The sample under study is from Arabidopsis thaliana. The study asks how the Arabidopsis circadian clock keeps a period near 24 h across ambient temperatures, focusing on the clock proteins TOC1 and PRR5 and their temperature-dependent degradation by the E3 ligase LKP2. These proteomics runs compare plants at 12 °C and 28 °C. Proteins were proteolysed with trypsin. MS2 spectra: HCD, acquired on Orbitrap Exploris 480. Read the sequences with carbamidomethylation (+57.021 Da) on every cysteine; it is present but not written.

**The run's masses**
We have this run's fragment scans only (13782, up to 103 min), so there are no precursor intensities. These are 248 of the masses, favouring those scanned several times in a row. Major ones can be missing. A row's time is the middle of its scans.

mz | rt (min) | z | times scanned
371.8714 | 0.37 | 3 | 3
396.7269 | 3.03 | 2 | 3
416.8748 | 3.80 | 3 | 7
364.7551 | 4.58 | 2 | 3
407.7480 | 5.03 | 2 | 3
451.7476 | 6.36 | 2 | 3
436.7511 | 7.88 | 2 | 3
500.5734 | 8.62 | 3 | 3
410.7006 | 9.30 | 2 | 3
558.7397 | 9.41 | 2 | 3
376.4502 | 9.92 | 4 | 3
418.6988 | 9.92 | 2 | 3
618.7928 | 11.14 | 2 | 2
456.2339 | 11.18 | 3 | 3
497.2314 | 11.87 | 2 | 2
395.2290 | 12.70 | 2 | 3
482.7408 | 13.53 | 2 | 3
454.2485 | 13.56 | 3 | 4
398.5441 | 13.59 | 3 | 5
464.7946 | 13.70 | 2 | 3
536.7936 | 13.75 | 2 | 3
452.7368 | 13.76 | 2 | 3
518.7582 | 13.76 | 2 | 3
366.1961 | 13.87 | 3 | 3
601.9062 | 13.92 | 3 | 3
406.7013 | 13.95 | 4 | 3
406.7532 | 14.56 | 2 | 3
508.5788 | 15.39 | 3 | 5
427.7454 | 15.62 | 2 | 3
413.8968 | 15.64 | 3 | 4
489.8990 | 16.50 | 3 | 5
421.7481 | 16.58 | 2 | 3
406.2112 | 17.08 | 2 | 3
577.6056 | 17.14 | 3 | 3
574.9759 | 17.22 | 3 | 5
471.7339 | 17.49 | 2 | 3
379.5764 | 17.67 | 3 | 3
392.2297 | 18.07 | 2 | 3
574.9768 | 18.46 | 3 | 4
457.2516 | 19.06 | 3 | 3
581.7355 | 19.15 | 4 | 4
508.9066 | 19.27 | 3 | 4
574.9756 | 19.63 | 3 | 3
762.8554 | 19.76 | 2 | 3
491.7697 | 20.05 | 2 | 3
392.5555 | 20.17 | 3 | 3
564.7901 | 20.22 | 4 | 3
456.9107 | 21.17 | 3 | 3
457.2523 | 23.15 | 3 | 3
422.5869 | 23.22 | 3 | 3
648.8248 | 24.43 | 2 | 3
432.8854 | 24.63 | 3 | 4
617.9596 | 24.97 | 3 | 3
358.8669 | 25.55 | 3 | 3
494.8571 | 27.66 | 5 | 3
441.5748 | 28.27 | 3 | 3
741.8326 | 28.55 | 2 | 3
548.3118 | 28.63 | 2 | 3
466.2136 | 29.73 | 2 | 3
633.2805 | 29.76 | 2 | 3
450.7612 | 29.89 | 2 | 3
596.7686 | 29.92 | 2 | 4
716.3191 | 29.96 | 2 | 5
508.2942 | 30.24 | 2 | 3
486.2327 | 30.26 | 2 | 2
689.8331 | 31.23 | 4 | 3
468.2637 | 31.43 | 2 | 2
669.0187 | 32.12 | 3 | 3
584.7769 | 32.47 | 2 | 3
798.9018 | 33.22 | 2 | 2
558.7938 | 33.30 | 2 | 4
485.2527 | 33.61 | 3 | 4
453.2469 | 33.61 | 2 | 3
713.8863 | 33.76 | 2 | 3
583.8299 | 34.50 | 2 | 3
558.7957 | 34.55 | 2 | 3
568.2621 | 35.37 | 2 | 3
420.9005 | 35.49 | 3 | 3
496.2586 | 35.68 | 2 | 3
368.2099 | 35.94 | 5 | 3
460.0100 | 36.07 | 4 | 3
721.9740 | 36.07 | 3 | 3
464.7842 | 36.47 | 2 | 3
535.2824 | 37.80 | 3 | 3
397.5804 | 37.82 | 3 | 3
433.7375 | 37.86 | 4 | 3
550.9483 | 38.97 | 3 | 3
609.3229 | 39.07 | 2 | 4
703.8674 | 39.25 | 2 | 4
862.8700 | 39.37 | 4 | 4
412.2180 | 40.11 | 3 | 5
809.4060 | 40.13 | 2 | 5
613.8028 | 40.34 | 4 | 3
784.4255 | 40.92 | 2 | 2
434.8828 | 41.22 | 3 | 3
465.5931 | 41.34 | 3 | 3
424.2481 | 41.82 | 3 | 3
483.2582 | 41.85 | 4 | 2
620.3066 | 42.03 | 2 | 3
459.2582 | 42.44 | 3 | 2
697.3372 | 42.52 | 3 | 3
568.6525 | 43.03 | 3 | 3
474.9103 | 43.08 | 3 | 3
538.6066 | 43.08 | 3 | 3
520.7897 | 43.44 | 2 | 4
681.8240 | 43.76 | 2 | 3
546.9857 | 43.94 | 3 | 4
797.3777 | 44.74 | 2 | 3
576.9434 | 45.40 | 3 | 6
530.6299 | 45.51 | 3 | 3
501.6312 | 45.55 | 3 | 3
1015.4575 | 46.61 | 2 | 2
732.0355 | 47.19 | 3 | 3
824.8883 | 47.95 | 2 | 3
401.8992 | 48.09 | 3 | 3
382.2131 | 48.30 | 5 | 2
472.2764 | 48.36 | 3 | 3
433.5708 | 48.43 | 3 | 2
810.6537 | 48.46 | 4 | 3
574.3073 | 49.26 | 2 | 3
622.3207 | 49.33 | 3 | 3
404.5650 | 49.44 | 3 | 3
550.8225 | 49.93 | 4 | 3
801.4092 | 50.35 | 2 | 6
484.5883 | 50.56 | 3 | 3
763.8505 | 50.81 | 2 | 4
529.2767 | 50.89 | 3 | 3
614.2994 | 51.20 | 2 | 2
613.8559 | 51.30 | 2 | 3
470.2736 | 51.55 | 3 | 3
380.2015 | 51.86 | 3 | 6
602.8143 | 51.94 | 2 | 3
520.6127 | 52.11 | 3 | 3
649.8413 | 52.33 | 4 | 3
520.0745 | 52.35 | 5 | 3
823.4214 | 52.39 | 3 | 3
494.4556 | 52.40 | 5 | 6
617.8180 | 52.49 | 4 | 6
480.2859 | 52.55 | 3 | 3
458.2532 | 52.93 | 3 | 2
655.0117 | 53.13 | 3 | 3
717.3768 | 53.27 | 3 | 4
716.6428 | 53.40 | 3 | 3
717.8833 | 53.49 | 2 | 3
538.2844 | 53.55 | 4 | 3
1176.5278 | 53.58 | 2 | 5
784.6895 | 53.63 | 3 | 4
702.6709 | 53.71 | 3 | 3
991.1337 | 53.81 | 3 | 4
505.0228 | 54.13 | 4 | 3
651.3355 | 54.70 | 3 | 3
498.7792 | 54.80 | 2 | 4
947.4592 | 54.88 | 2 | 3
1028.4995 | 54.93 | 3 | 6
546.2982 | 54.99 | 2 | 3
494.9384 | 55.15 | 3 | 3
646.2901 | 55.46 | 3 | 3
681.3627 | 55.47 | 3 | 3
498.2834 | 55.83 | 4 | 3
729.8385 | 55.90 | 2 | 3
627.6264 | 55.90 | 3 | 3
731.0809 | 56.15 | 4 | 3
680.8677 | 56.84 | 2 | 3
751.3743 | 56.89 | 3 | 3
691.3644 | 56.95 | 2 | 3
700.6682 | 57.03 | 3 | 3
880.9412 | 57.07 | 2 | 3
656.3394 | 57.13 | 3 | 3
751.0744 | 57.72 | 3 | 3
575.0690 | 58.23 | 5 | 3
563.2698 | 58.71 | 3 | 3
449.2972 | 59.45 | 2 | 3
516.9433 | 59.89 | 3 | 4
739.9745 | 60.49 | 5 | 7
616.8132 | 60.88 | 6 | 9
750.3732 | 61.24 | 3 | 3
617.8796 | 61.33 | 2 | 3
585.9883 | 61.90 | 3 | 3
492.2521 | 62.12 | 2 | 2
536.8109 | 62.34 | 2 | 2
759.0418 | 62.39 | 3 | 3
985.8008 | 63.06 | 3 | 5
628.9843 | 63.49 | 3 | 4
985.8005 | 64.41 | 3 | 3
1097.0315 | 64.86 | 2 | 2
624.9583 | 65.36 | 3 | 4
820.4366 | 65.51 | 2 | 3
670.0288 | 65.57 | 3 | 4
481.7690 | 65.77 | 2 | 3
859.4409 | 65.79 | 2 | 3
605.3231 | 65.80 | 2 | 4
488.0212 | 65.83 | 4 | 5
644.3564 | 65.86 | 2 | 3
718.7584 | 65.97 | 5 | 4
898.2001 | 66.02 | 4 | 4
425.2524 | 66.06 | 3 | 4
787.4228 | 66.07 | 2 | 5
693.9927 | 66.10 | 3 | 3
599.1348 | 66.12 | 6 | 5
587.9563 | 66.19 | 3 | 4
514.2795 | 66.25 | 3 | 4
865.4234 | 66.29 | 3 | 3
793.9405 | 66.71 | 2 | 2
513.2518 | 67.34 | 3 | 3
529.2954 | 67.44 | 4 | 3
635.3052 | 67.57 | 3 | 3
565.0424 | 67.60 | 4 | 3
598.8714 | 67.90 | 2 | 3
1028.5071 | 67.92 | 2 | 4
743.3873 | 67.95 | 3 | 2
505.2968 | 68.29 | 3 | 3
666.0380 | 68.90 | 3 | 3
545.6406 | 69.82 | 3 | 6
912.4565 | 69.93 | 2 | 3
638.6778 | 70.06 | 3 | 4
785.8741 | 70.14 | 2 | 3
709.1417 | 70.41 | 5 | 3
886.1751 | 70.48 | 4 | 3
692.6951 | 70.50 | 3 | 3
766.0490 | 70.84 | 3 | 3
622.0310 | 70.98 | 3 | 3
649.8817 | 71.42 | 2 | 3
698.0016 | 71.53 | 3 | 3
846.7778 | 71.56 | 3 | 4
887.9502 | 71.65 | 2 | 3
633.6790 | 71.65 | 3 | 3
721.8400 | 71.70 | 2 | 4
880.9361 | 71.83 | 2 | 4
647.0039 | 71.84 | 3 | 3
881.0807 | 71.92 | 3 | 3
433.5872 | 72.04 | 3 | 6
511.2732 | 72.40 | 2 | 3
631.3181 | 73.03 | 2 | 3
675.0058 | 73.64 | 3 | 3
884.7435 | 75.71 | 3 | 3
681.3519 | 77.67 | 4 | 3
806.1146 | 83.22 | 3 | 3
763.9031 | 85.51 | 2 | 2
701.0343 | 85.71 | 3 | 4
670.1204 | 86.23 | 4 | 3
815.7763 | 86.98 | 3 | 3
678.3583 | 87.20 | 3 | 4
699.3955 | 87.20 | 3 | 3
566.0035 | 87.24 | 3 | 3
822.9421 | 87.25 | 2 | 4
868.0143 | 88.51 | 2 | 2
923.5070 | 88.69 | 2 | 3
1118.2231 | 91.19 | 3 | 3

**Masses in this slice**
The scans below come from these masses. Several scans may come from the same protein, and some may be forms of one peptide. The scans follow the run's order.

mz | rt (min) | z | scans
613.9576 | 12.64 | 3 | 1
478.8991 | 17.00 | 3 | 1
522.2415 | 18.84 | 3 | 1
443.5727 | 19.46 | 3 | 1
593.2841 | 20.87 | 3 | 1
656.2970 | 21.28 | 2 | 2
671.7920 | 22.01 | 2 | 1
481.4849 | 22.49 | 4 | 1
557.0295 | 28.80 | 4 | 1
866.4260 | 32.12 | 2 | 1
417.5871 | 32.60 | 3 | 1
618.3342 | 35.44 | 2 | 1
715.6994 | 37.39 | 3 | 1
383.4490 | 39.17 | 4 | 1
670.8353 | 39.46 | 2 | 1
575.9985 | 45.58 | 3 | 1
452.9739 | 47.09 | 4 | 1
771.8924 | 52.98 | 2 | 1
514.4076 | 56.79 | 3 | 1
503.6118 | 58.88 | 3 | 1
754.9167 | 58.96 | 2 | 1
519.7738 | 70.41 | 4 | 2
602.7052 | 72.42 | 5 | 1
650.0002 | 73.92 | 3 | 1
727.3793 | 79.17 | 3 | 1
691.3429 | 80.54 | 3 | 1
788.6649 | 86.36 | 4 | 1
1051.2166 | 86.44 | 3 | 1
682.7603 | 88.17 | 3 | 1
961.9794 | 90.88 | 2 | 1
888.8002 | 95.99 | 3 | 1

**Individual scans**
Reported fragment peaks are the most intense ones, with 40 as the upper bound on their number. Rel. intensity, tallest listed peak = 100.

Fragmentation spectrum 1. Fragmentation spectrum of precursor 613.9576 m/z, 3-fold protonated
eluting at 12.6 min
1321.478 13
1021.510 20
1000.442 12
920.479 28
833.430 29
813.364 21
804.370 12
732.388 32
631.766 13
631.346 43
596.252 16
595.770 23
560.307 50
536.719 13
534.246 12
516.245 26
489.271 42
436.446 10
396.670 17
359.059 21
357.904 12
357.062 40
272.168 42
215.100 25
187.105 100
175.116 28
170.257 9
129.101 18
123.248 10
Peptide candidates:
1. DVDGHGTHTSTTAAGSAVR, probability 0.90
Protein: Subtilisin-like protease SBT1.8 (SBT1.8, Q9ZUF6)
Ions assigned: a_2 at 187.105 | y_6 at 560.307 | y_7 at 631.346 | y_5 at 489.271 | y_8 at 732.388 | y_9 at 833.430 | y_1 at 175.116 | b_2 at 215.100 | y_17²⁺ at 813.364 | y_11 at 1021.510 | b_12-H2O²⁺ at 596.252 | b_13-H2O²⁺ at 631.766 | y_17-H2O²⁺ at 804.370

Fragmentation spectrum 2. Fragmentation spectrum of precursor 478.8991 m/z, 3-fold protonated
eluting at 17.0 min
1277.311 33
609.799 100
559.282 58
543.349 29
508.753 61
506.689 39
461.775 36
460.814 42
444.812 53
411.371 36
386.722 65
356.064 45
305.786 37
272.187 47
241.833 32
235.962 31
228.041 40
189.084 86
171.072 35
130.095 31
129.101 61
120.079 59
Peptide candidates:
1. SETTEDGGDVIRR, probability 0.90
Protein: Dentin sialophosphoprotein-like protein (At5g52530, Q9FGR1)
Ions assigned: y_11²⁺ at 609.799 | a_2 at 189.084 | y_7²⁺ at 386.722 | y_9²⁺ at 508.753 | y_10²⁺ at 559.282 | y_4²⁺ at 272.187

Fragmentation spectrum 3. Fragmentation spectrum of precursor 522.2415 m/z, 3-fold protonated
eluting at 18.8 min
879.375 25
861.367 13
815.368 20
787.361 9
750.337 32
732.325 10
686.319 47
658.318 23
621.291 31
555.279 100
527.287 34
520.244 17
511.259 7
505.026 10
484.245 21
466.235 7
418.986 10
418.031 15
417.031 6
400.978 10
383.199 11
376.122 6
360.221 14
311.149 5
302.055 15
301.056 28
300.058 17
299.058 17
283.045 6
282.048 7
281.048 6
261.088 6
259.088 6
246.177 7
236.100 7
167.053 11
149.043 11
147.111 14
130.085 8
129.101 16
Peptide candidates:
1. RPETAMEETCNVK, probability 0.99
Protein: 26S proteasome regulatory subunit 8 homolog A (RPT6A, Q9C5U3)
Ions assigned: b_5 at 555.279 | b_6 at 686.319 | a_5 at 527.287 | y_6 at 750.337 | y_5 at 621.291 | y_7 at 879.375 | b_4 at 484.245 | b_7 at 815.368 | y_4 at 520.244 | y_1-H2O at 129.101 | y_1 at 147.111 | y_3 at 360.221 | y_7-H2O at 861.367 | b_3 at 383.199 | y_6-H2O at 732.325 | a_7 at 787.361 | y_1-NH3 at 130.085 | b_4-H2O at 466.235 | y_2 at 246.177 | int(TCN) at 376.122 | int(ME) at 261.088 | int(EE) at 259.088 | y_5²⁺ at 311.149

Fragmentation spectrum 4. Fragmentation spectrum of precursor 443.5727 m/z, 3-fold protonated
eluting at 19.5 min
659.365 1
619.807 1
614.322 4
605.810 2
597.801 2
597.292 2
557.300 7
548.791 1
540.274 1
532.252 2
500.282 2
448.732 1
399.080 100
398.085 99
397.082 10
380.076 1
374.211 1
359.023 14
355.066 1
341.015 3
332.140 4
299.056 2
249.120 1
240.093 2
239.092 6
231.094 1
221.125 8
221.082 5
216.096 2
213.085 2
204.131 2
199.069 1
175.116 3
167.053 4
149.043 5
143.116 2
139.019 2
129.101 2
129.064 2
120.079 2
Peptide candidates:
1. TNNLNRLEAQR, probability 0.90
Protein: 26S proteasome regulatory subunit 8 homolog A (RPT6A, Q9C5U3)
Ions assigned: y_9²⁺ at 557.300 | y_10²⁺ at 614.322 | y_1 at 175.116 | y_10-NH3²⁺ at 605.810 | y_8²⁺ at 500.282 | b_2 at 216.096 | y_9-NH3²⁺ at 548.791 | y_3 at 374.211 | b_2-NH3 at 199.069

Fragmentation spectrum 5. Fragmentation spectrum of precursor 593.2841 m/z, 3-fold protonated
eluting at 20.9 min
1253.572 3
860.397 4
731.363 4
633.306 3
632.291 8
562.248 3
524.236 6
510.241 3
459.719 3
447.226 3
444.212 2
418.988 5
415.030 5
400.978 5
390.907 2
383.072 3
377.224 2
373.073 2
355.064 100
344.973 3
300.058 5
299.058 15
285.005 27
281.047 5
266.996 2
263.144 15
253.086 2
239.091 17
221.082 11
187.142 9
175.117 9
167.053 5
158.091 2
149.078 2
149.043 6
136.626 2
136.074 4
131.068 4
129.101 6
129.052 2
Peptide candidates:
1. RRPDTYEEVSTGPDR, probability 0.90
Protein: Dentin sialophosphoprotein-like protein (At5g52530, Q9FGR1)
Ions assigned: b_4²⁺ at 263.144 | y_1 at 175.117 | y_6 at 632.291 | b_8²⁺ at 524.236 | y_7 at 731.363 | Y immonium at 136.074 | y_8 at 860.397 | b_7²⁺ at 459.719 | y_11 at 1253.572 | y_4 at 444.212 | y_1-NH3 at 158.091

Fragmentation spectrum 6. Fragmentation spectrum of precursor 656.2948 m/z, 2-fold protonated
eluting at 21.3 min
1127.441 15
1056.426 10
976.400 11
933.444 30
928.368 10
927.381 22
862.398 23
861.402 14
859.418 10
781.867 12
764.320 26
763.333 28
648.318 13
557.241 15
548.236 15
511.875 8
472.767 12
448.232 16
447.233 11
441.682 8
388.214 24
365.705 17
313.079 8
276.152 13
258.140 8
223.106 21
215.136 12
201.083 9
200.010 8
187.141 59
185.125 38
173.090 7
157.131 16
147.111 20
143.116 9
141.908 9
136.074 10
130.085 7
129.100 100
Peptide candidates:
1. IAAEYSECPSGK, probability 0.99
Protein: Peptidyl-prolyl cis-trans isomerase (At1g26550, A0A178WE75)
Ions assigned: y_1-H2O at 129.100 | b_2 at 185.125 | y_7 at 764.320 | y_4 at 388.214 | y_8 at 927.381 | y_1 at 147.111 | a_2 at 157.131 | y_10 at 1127.441 | y_5 at 548.236 | y_9 at 1056.426 | Y immonium at 136.074 | y_1-NH3 at 130.085

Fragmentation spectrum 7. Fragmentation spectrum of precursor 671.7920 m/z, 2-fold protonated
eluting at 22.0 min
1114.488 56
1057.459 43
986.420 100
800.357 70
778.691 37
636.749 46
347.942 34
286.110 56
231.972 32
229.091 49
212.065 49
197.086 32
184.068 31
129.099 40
Peptide candidates:
1. NNGAGENYNSFR, probability 0.90
Protein: Dentin sialophosphoprotein-like protein (At5g52530, Q9FGR1)
Ions assigned: y_8 at 986.420 | y_6 at 800.357 | b_3 at 286.110 | y_10 at 1114.488 | b_2 at 229.091 | b_2-NH3 at 212.065 | y_9 at 1057.459

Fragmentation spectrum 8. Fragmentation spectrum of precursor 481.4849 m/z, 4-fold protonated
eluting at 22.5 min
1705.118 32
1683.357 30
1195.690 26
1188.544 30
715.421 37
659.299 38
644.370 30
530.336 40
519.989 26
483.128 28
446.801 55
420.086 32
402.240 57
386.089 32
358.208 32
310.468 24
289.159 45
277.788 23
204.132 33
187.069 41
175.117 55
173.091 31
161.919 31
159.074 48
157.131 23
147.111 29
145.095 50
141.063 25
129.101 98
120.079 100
Peptide candidates:
1. ATGEFTKDENDANKLNR, probability 0.90
Protein: Coatomer subunit beta-1 (At4g31480, Q9SV21) (or a close relative)
Ions assigned: F immonium at 120.079 | y_3 at 402.240 | y_1 at 175.117 | a_2 at 145.095 | int(TG) at 159.074 | y_2 at 289.159 | int(GE) at 187.069 | y_4 at 530.336 | y_6 at 715.421 | y_6²⁺ at 358.208 | b_2 at 173.091 | y_10 at 1188.544 | y_5 at 644.370 | int(TG-H2O) at 141.063

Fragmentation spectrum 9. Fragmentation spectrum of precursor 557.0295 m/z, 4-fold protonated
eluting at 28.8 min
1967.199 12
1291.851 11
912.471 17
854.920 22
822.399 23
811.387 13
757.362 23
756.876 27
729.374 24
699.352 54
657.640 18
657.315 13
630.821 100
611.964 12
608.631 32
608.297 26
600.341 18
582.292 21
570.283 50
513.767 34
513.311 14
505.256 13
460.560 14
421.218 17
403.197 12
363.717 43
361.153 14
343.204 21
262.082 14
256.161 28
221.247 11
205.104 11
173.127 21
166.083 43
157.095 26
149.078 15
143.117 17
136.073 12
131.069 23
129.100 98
Peptide candidates:
1. GVVM[Oxidation]NPVDHPHGGGEGRAPIGR, probability 0.99
Protein: Large ribosomal subunit protein uL2cz/uL2cy (rpl2-A, P56791)
Ions assigned: y_13²⁺ at 630.821 | a_2 at 129.100 | y_14²⁺ at 699.352 | y_17³⁺ at 570.283 | y_7²⁺ at 363.717 | y_11²⁺ at 513.767 | y_18³⁺+i at 608.631 | b_3 at 256.161 | b_2 at 157.095 | y_18³⁺ at 608.297 | y_17²⁺ at 854.920 | y_12²⁺ at 582.292 | int(M[Oxidation]N) at 262.082 | y_5 at 513.311 | y_19³⁺ at 657.315 | y_11-NH3²⁺ at 505.256 | b_4 at 403.197

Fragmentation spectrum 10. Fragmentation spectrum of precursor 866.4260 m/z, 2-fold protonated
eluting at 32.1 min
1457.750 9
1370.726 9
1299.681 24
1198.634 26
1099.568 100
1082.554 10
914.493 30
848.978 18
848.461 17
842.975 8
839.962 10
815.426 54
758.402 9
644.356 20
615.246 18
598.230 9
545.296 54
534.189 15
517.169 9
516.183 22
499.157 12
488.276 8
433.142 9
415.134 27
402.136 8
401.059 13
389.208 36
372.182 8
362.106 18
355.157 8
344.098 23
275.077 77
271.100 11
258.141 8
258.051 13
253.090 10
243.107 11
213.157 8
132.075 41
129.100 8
Peptide candidates:
1. NCSATVGQVGNVGVNQK, probability 0.99
Protein: Large ribosomal subunit protein uL2cz/uL2cy (rpl2-A, P56791)
Ions assigned: y_11 at 1099.568 | b_2 at 275.077 | y_8 at 815.426 | y_5 at 545.296 | y_3 at 389.208 | y_9 at 914.493 | b_4-H2O at 415.134 | y_12 at 1198.634 | y_13 at 1299.681 | b_3-H2O at 344.098 | b_5-H2O at 516.183 | y_6 at 644.356 | b_3 at 362.106 | b_6-H2O at 615.246 | b_5 at 534.189 | b_2-NH3 at 258.051 | int(NQ) at 243.107 | y_15 at 1457.750 | b_5-NH3 at 517.169 | y_7 at 758.402 | b_4 at 433.142 | y_14 at 1370.726 | y_4 at 488.276 | y_1-H2O at 129.100 | y_2-NH3 at 258.141 | y_3-NH3 at 372.182

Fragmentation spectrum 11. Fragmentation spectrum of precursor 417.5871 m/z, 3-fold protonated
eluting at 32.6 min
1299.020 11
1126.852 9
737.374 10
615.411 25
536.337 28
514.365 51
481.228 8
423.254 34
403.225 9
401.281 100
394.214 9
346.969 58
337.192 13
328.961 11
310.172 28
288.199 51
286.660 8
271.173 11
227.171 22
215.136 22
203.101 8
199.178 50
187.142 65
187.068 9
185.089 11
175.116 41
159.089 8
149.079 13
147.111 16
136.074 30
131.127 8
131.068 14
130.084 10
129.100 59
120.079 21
Peptide candidates:
1. KKYSETLILR, probability 0.99
Protein: Large ribosomal subunit protein uL2cz/uL2cy (rpl2-A, P56791)
Ions assigned: y_3 at 401.281 | int(TL-CO) at 187.142 | b_2²⁺ at 129.100 | y_4 at 514.365 | y_2 at 288.199 | int(LI-CO) at 199.178 | y_1 at 175.116 | Y immonium at 136.074 | y_5 at 615.411 | int(TL) at 215.136 | int(LI) at 227.171 | y_2-NH3 at 271.173 | b_6 at 737.374 | b_3-NH3 at 403.225

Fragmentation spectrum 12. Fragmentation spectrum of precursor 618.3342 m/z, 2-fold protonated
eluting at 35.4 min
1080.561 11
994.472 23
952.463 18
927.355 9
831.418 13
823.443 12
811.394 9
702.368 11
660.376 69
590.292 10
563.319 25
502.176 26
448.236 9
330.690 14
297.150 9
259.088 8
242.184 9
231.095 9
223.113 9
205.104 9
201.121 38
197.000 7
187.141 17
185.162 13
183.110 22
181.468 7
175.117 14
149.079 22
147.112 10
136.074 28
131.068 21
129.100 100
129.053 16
Peptide candidates:
1. KLSFSPYTHR, probability 0.90
Protein: TRF-like 3 (TRFL3, F4I7K3)
Ions assigned: b_6 at 660.376 | Y immonium at 136.074 | b_5 at 563.319 | y_8 at 994.472 | b_6²⁺ at 330.690 | y_1 at 175.117 | b_7 at 823.443 | b_2 at 242.184

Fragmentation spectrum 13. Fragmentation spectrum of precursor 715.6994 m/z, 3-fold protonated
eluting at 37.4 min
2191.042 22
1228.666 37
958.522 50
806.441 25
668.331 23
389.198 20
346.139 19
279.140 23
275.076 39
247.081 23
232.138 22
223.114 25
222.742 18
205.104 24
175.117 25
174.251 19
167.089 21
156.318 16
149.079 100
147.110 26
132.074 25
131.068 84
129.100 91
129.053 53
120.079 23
Against scan 10, this peptide measures about 413.24 Da heavier. Shared peaks include that scan's b_2. Moved by the same mass: that scan's y_5 to 958.522 (y_9 here), y_8 to 1228.666 (y_12 here).
Peptide candidates:
1. NCSATVGQVGNVGVNQKSLGR, probability 0.90
Protein: Large ribosomal subunit protein uL2cz/uL2cy (rpl2-A, P56791)
Ions assigned: y_9 at 958.522 | b_2 at 275.076 | y_12 at 1228.666 | y_16²⁺ at 806.441 | y_1 at 175.117 | a_2 at 247.081 | y_2 at 232.138

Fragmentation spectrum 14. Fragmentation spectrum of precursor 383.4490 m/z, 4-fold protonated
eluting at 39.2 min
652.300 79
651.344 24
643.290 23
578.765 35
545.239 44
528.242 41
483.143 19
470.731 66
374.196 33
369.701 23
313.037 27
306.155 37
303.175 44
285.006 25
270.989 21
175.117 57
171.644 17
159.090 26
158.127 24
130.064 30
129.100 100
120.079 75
Peptide candidates:
1. VKFTDSDRYIMR, probability 0.98
Protein: Small ribosomal subunit protein eS28z/eS28y (RPS28A, Q9SR73)
Ions assigned: y_10²⁺ at 652.300 | F immonium at 120.079 | y_7²⁺ at 470.731 | y_1 at 175.117 | y_8²⁺ at 528.242 | y_2 at 306.155 | y_9²⁺ at 578.765 | y_5²⁺ at 369.701 | y_10-H2O²⁺ at 643.290

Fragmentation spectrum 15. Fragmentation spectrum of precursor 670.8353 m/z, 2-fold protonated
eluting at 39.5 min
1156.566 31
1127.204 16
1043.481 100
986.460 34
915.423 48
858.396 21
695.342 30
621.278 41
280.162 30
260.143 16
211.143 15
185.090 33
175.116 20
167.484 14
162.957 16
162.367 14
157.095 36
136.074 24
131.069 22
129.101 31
Peptide candidates:
1. SPLGAGYSYGVNR, probability 0.99
Protein: RRM domain-containing protein (C24_LOCUS11950, A0A5S9XA36)
Ions assigned: y_10 at 1043.481 | y_8 at 915.423 | a_2 at 157.095 | y_9 at 986.460 | b_2 at 185.090 | y_11 at 1156.566 | b_3-H2O at 280.162 | y_6 at 695.342 | Y immonium at 136.074 | y_7 at 858.396 | y_1 at 175.116 | int(PL) at 211.143

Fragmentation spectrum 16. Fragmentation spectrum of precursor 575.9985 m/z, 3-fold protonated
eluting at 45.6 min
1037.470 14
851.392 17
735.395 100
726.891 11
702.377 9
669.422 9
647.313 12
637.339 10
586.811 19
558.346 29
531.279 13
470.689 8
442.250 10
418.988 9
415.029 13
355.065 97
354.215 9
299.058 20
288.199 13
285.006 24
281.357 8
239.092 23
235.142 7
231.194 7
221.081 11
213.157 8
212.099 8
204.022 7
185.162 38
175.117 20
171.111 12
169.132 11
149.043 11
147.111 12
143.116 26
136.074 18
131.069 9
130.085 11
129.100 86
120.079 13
Peptide candidates:
1. KKPVTPWGYPALGRR, probability 0.90
Protein: Large ribosomal subunit protein uL2cz/uL2cy (rpl2-A, P56791)
Ions assigned: y_13²⁺ at 735.395 | b_2²⁺ at 129.100 | y_1 at 175.117 | y_10²⁺ at 586.811 | Y immonium at 136.074 | y_13-NH3²⁺ at 726.891 | y_11²⁺ at 637.339 | y_6 at 669.422

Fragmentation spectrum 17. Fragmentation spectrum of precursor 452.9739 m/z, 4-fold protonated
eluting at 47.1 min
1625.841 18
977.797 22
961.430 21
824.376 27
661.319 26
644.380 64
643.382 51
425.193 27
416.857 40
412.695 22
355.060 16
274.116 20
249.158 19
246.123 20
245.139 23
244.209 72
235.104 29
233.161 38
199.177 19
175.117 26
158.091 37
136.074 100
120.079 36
Peptide candidates:
1. NAYICLIHYGDGEKR, probability 0.90
Protein: Large ribosomal subunit protein uL2cz/uL2cy (rpl2-A, P56791)
Ions assigned: Y immonium at 136.074 | a_2 at 158.091 | y_7 at 824.376 | y_1 at 175.117 | y_6 at 661.319 | y_4²⁺ at 245.139 | y_7²⁺ at 412.695 | y_8 at 961.430

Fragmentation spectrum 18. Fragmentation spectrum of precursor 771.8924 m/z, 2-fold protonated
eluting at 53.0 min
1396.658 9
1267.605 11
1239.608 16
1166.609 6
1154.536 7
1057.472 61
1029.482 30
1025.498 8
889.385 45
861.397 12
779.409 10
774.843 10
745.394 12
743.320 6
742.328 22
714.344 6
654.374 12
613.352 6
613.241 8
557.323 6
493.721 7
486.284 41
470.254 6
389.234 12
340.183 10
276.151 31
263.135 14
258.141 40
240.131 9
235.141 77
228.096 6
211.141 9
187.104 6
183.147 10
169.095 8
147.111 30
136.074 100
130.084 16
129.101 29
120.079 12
Peptide candidates:
1. KFSIWAYEELEK, probability 0.90
Protein: Receptor-like serine/threonine-protein kinase (AN1_LOCUS3458, A0A654EFW8)
Ions assigned: Y immonium at 136.074 | y_2-H2O at 258.141 | y_2 at 276.151 | y_1 at 147.111 | y_1-H2O at 129.101 | y_1-NH3 at 130.084 | y_3 at 389.234 | F immonium at 120.079 | y_10 at 1267.605 | b_11 at 1396.658 | b_8 at 1025.498 | b_9 at 1154.536

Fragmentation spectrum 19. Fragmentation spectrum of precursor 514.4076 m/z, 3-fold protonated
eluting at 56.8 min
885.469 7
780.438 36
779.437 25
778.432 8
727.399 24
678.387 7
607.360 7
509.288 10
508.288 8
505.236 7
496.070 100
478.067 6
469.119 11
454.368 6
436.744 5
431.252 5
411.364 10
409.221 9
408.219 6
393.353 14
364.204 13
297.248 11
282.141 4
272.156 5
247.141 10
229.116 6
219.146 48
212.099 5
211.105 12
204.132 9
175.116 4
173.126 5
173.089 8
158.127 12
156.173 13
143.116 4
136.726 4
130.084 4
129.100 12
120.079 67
Peptide candidates: none found

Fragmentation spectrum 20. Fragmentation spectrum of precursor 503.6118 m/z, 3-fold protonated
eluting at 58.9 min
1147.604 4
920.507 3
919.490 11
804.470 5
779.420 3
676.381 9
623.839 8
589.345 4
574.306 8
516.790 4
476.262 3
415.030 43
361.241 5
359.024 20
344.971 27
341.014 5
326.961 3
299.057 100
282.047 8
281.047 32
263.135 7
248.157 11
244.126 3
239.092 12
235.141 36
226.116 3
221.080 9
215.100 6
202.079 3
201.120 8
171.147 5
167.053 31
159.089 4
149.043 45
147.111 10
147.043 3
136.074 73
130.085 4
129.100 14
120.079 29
Peptide candidates:
1. YVVDIDKSIDITK, probability 0.99
Protein: 26S proteasome regulatory subunit 8 homolog A (RPT6A, Q9C5U3) (or a close relative)
Ions assigned: Y immonium at 136.074 | a_2 at 235.141 | y_1-H2O at 129.100 | y_8 at 919.490 | y_2 at 248.157 | y_1 at 147.111 | y_6 at 676.381 | y_11²⁺ at 623.839 | y_10²⁺ at 574.306 | b_2 at 263.135 | y_3 at 361.241 | y_7 at 804.470 | y_10 at 1147.604 | y_9²⁺ at 516.790 | y_1-NH3 at 130.085 | y_5 at 589.345 | y_4 at 476.262

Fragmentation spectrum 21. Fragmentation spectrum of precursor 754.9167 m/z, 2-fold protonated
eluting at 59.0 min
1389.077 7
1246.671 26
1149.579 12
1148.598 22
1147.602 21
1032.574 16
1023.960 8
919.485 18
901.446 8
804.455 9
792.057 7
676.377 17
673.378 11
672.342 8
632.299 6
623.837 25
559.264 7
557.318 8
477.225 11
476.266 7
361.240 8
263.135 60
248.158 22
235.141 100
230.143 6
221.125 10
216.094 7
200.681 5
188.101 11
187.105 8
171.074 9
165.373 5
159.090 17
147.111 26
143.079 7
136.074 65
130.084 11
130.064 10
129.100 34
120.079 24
Same neutral mass as scan 20, in a different charge state and at about the same time. Shared peaks include scan 20's y_1, y_2, y_3, y_4, y_6, y_8, y_10 and y_11²⁺.
Peptide candidates:
1. YVVDIDKSIDITK, probability 0.99
Protein: 26S proteasome regulatory subunit 8 homolog A (RPT6A, Q9C5U3) (or a close relative)
Ions assigned: a_2 at 235.141 | Y immonium at 136.074 | b_2 at 263.135 | y_1-H2O at 129.100 | y_11 at 1246.671 | y_1 at 147.111 | y_11²⁺ at 623.837 | y_10+i at 1148.598 | y_2 at 248.158 | y_10 at 1147.602 | y_8 at 919.485 | y_6 at 676.377 | y_9 at 1032.574 | y_12²⁺ at 673.378 | b_4 at 477.225 | y_1-NH3 at 130.084 | y_3 at 361.240 | y_4 at 476.266 | y_2-H2O at 230.143

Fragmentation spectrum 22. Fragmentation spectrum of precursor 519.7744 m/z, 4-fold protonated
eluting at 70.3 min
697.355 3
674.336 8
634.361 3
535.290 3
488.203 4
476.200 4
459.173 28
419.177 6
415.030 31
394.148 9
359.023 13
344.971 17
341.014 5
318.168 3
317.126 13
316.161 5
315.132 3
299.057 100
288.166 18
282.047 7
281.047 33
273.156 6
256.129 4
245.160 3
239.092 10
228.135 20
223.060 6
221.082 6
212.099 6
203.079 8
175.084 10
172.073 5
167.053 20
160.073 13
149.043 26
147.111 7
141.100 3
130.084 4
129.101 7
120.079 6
Peptide candidates:
1. KIEFPNPNEESRFDILK, probability 0.60
Protein: 26S proteasome regulatory subunit 8 homolog A (RPT6A, Q9C5U3) (or a close relative), if the peptide is right
Ions assigned: y_11²⁺ at 674.336 | y_1-H2O at 129.101 | y_1 at 147.111 | F immonium at 120.079 | y_1-NH3 at 130.084

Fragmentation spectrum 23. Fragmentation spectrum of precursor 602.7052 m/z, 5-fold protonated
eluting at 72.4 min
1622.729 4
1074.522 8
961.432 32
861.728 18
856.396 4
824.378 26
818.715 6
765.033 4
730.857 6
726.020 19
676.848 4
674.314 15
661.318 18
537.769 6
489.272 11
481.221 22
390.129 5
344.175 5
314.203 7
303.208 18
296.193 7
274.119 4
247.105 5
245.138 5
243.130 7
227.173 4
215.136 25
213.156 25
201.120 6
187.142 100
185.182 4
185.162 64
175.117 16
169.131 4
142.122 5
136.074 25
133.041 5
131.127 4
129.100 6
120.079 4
Against scan 17, the neutral mass is about 1200.62 Da heavier. Recurring here: scan 17's y_1, y_4²⁺, y_6, y_7 and y_8.
Peptide candidates:
1. IVTIEYDPNRNAYICLIHYGDGEKR, probability 0.99
Protein: Large ribosomal subunit protein uL2cz/uL2cy (rpl2-A, P56791)
Ions assigned: int(TI-CO) at 187.142 | a_2 at 185.162 | y_8 at 961.432 | y_7 at 824.378 | int(TI) at 215.136 | b_2 at 213.156 | Y immonium at 136.074 | y_8²⁺ at 481.221 | y_18³⁺ at 726.020 | y_2 at 303.208 | y_21³⁺ at 861.728 | y_6 at 661.318 | y_1 at 175.117 | y_11²⁺ at 674.314 | y_4 at 489.272 | y_9 at 1074.522 | int(IE) at 243.130 | b_3-H2O at 296.193 | b_3 at 314.203 | y_20³⁺ at 818.715 | y_9²⁺ at 537.769 | y_12²⁺ at 730.857 | int(VT) at 201.120 | y_4²⁺ at 245.138 | C(cam) immonium at 133.041 | int(TIE) at 344.175 | int(LI) at 227.173 | int(IC) at 274.119

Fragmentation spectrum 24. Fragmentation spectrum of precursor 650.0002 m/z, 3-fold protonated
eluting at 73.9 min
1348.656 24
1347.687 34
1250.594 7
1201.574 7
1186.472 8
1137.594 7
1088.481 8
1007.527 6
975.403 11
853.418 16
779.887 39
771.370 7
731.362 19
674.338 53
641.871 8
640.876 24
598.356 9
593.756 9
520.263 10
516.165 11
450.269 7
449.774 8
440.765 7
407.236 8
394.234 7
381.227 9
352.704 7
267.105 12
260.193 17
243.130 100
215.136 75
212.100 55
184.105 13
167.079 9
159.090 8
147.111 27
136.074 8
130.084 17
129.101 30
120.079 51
Peptide candidates:
1. IEFPNPNEESRFDILK, probability 0.90
Protein: 26S proteasome regulatory subunit 8 homolog A (RPT6A, Q9C5U3) (or a close relative)
Ions assigned: b_2 at 243.130 | a_2 at 215.136 | int(PN) at 212.100 | y_11²⁺ at 674.338 | F immonium at 120.079 | y_13²⁺ at 779.887 | y_11 at 1347.687 | y_1-H2O at 129.101 | y_1 at 147.111 | y_12²⁺ at 731.362 | y_1-NH3 at 130.084 | y_2 at 260.193 | y_14²⁺ at 853.418 | int(PN-CO) at 184.105 | y_13³⁺ at 520.263 | y_13-NH3²⁺ at 771.370 | y_8 at 1007.527

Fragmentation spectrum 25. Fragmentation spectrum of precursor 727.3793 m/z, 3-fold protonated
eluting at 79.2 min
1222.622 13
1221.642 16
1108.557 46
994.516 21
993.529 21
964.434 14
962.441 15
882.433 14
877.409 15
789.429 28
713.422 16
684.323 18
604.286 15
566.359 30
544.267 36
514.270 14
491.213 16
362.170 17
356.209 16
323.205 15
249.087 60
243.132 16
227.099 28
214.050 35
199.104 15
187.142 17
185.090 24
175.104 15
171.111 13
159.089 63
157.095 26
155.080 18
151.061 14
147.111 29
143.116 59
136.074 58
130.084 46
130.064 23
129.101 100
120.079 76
Peptide candidates:
1. TM[Oxidation]LELLNQLDGFEASNKIK, probability 0.90
Protein: 26S proteasome regulatory subunit 8 homolog A (RPT6A, Q9C5U3) (or a close relative)
Ions assigned: y_1-H2O at 129.101 | F immonium at 120.079 | b_2 at 249.087 | y_1-NH3 at 130.084 | y_10 at 1108.557 | y_1 at 147.111 | y_7 at 789.429 | b_2-CH4SO at 185.090 | y_9 at 993.529 | b_3 at 362.170 | b_4 at 491.213 | y_11 at 1221.642 | b_5 at 604.286

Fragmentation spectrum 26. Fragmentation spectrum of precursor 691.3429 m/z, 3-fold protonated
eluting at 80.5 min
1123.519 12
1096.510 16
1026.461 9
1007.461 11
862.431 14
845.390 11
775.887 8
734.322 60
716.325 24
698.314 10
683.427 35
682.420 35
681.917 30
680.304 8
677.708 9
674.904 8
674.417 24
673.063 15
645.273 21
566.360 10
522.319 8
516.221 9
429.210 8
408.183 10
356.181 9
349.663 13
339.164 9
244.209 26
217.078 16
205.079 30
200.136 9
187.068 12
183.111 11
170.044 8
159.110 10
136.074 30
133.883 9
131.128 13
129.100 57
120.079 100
Peptide candidates:
1. QVQCISFIAYKPPSFTDA, probability 0.90
Protein: Ribulose bisphosphate carboxylase small subunit 1B, chloroplastic (RBCS-1B, P10796)
Ions assigned: F immonium at 120.079 | y_7 at 734.322 | y_2 at 205.079 | Y immonium at 136.074 | b_6 at 716.325 | int(PPSFTD) at 645.273 | int(TD) at 217.078 | y_10 at 1096.510 | y_8 at 862.431 | y_2-H2O at 187.068 | y_9-H2O at 1007.461 | b_7-H2O at 845.390 | b_6-H2O at 698.314 | b_3 at 356.181 | a_2 at 200.136 | b_3-NH3 at 339.164 | b_4 at 516.221

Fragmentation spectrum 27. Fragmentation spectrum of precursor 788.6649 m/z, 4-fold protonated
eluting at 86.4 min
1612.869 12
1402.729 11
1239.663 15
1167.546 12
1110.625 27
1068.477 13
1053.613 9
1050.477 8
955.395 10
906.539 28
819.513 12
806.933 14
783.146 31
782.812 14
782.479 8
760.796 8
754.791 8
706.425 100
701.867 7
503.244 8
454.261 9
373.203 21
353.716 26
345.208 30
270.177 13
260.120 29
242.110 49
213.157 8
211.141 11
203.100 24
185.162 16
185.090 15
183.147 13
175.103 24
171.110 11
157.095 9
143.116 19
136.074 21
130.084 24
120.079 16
Peptide candidates:
1. TTGIVLDSGDGVSHTVPIYEGFSLPHAILR, probability 0.85
Protein: Actin-8 (ACT8, Q96293) (or a close relative)
Ions assigned: y_6 at 706.425 | b_3-H2O at 242.110 | a_4 at 345.208 | b_3 at 260.120 | y_8 at 906.539 | y_10 at 1110.625 | y_6²⁺ at 353.716 | b_2 at 203.100 | a_2 at 175.103 | b_4 at 373.203 | Y immonium at 136.074 | int(GI-CO) at 143.116 | int(IV-CO) at 185.162 | F immonium at 120.079 | b_2-H2O at 185.090 | y_11 at 1239.663 | y_14²⁺ at 806.933 | int(GIV) at 270.177 | int(PI-CO) at 183.147 | y_14 at 1612.869 | y_7 at 819.513 | y_12 at 1402.729 | int(PI) at 211.141 | int(GI) at 171.110 | int(GV) at 157.095 | y_9 at 1053.613 | b_5-H2O at 454.261 | int(IV) at 213.157 | int(PIYE) at 503.244 | y_12²⁺ at 701.867

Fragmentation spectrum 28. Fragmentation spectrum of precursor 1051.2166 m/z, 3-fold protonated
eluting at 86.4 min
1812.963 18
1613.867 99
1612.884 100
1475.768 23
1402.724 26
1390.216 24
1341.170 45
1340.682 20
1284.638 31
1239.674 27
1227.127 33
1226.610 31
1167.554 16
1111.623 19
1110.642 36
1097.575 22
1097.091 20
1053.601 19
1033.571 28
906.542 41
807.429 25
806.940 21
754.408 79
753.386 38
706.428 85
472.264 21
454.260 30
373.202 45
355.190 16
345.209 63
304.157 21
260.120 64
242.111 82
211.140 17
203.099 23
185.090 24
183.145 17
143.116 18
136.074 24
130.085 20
Same neutral mass as scan 27, in a different charge state and at about the same time. The peaks in common include scan 27's y_6, y_8, y_9, y_10, y_11, y_12, y_14 and y_14²⁺.
Peptide candidates:
1. TTGIVLDSGDGVSHTVPIYEGFSLPHAILR, probability 0.90
Protein: Actin-8 (ACT8, Q96293) (or a close relative)
Ions assigned: y_14 at 1612.884 | y_6 at 706.428 | b_3-H2O at 242.111 | b_3 at 260.120 | y_6-NH3²⁺ at 345.209 | b_4 at 373.202 | y_8 at 906.542 | y_10 at 1110.642 | y_23²⁺ at 1226.610 | b_5-H2O at 454.260 | y_11 at 1239.674 | y_12 at 1402.724 | Y immonium at 136.074 | y_26²⁺ at 1390.216 | b_2-H2O at 185.090 | b_2 at 203.099 | b_5 at 472.264 | y_14²⁺ at 806.940 | b_26²⁺ at 1340.682 | y_20²⁺ at 1097.091 | y_9 at 1053.601 | y_16 at 1812.963 | int(PI) at 211.140 | b_4-H2O at 355.190

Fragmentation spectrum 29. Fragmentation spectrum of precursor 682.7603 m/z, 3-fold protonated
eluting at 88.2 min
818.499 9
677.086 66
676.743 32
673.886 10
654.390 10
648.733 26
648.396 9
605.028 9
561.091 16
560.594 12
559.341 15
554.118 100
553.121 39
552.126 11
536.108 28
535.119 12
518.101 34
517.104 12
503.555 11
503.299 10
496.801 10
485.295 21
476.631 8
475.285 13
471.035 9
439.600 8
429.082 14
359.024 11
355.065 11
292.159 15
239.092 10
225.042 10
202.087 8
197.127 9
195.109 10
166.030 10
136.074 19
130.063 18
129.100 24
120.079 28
Peptide candidates: unidentified

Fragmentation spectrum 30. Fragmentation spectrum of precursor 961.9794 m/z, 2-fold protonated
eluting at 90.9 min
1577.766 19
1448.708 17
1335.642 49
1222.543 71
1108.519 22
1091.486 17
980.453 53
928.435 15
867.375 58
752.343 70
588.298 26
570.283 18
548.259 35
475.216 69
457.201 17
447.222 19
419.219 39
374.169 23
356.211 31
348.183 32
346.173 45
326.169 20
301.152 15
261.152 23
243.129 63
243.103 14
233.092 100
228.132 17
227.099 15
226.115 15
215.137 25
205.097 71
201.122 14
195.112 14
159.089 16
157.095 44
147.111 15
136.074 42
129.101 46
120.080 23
Peptide candidates:
1. TMLELLNQLDGFEASNK, probability 0.99
Protein: 26S proteasome regulatory subunit 8 homolog A (RPT6A, Q9C5U3) (or a close relative)
Ions assigned: b_2 at 233.092 | y_11 at 1222.543 | a_2 at 205.097 | y_7 at 752.343 | b_4 at 475.216 | int(LE) at 243.129 | y_8 at 867.375 | y_9 at 980.453 | y_12 at 1335.642 | y_1-H2O at 129.101 | b_3 at 346.173 | y_4 at 419.219 | y_5 at 548.259 | y_3 at 348.183 | int(LEL) at 356.211 | b_5 at 588.298 | int(LE-CO) at 215.137 | F immonium at 120.080 | y_2 at 261.152 | int(MLE) at 374.169 | y_10 at 1108.519 | a_4 at 447.222 | y_14 at 1577.766 | b_5-H2O at 570.283 | y_10-NH3 at 1091.486 | y_13 at 1448.708 | int(LN) at 228.132 | b_4-H2O at 457.201 | y_1 at 147.111

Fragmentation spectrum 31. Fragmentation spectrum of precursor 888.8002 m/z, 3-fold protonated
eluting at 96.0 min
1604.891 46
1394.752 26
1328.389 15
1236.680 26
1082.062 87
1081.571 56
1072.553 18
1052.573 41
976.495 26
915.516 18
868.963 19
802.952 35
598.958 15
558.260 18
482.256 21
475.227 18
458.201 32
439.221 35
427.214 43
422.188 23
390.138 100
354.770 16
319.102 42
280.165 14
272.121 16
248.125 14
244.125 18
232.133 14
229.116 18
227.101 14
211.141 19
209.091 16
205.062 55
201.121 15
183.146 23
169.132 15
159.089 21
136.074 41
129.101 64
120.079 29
Peptide candidates:
1. M[Oxidation]GNALPLTDMPLGTAIHNIEITLGR, probability 0.90
Protein: Large ribosomal subunit protein uL2cz/uL2cy (rpl2-A, P56791)
Ions assigned: b_4 at 390.138 | y_20²⁺ at 1081.571 | b_2 at 205.062 | y_15 at 1604.891 | int(PLTD) at 427.214 | b_3 at 319.102 | y_9 at 1052.573 | y_15²⁺ at 802.952 | b_5-CH4SO at 439.221 | y_18²⁺ at 976.495 | y_11 at 1236.680 | y_13 at 1394.752 | y_20-H2O²⁺ at 1072.553 | y_8 at 915.516 | y_2 at 232.133

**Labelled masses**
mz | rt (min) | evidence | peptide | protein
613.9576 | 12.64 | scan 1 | DVDGHGTHTSTTAAGSAVR | SBT1.8
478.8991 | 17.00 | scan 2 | SETTEDGGDVIRR | Dentin sialophosphoprotein-like protein (Q9FGR1)
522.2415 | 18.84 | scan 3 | RPETAMEETCNVK | RPT6A
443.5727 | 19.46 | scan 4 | TNNLNRLEAQR | RPT6A
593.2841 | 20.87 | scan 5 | RRPDTYEEVSTGPDR | Dentin sialophosphoprotein-like protein (Q9FGR1)
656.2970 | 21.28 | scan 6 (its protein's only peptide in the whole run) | IAAEYSECPSGK | Peptidyl-prolyl cis-trans isomerase (A0A178WE75) (rests on one peptide)
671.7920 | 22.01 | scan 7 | NNGAGENYNSFR | Dentin sialophosphoprotein-like protein (Q9FGR1)
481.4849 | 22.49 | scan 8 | ATGEFTKDENDANKLNR | At4g31480 (or a close relative)
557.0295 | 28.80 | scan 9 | GVVM[Oxidation]NPVDHPHGGGEGRAPIGR | rpl2-A
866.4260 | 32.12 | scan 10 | NCSATVGQVGNVGVNQK | rpl2-A
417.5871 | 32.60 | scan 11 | KKYSETLILR | rpl2-A
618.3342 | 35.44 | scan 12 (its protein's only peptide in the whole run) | KLSFSPYTHR | TRFL3 (rests on one peptide)
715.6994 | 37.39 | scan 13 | NCSATVGQVGNVGVNQKSLGR | rpl2-A
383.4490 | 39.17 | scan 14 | VKFTDSDRYIMR | RPS28A
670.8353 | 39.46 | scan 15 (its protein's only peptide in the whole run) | SPLGAGYSYGVNR | RRM domain-containing protein (A0A5S9XA36) (rests on one peptide)
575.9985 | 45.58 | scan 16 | KKPVTPWGYPALGRR | rpl2-A
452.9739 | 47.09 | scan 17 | NAYICLIHYGDGEKR | rpl2-A
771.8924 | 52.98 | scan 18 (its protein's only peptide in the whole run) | KFSIWAYEELEK | Receptor-like serine/threonine-protein kinase (A0A654EFW8) (rests on one peptide)
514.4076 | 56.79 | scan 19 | unknown | -
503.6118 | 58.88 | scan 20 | YVVDIDKSIDITK | RPT6A (or a close relative)
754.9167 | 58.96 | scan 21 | YVVDIDKSIDITK | RPT6A (or a close relative)
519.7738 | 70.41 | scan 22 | KIEFPNPNEESRFDILK (uncertain) | RPT6A (or a close relative), if the peptide is right
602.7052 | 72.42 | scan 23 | IVTIEYDPNRNAYICLIHYGDGEKR | rpl2-A
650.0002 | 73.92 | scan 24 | IEFPNPNEESRFDILK | RPT6A (or a close relative)
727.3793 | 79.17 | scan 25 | TM[Oxidation]LELLNQLDGFEASNKIK | RPT6A (or a close relative)
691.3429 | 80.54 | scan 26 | QVQCISFIAYKPPSFTDA | RBCS-1B
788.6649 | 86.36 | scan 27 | TTGIVLDSGDGVSHTVPIYEGFSLPHAILR | ACT8 (or a close relative)
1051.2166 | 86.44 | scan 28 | TTGIVLDSGDGVSHTVPIYEGFSLPHAILR | ACT8 (or a close relative)
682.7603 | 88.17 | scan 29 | unknown | -
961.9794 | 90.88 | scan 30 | TMLELLNQLDGFEASNK | RPT6A (or a close relative)
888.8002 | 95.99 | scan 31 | M[Oxidation]GNALPLTDMPLGTAIHNIEITLGR | rpl2-A

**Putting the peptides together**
- Scans 2, 5 and 7: 3 peptides of Dentin sialophosphoprotein-like protein (At5g52530, Q9FGR1). These scans cover residues 499-513, 726-737 and 795-807 of its 828 residues.
- Scans 3, 4, 20, 21, 24, 25 and 30: 6 peptides of 26S proteasome regulatory subunit 8 homolog A (RPT6A, Q9C5U3). These scans cover residues 10-22, 51-61, 107-119, 285-303 and 328-343 of its 419 residues. 4 of the peptides could also come from a close relative. Scan 22 may belong here too.
- Scans 9, 10, 11, 13, 16, 17, 23 and 31: 8 peptides of Large ribosomal subunit protein uL2cz/uL2cy (rpl2-A, P56791). These scans cover residues 76-100, 124-148, 185-205, 220-256 and 261-270 of its 274 residues.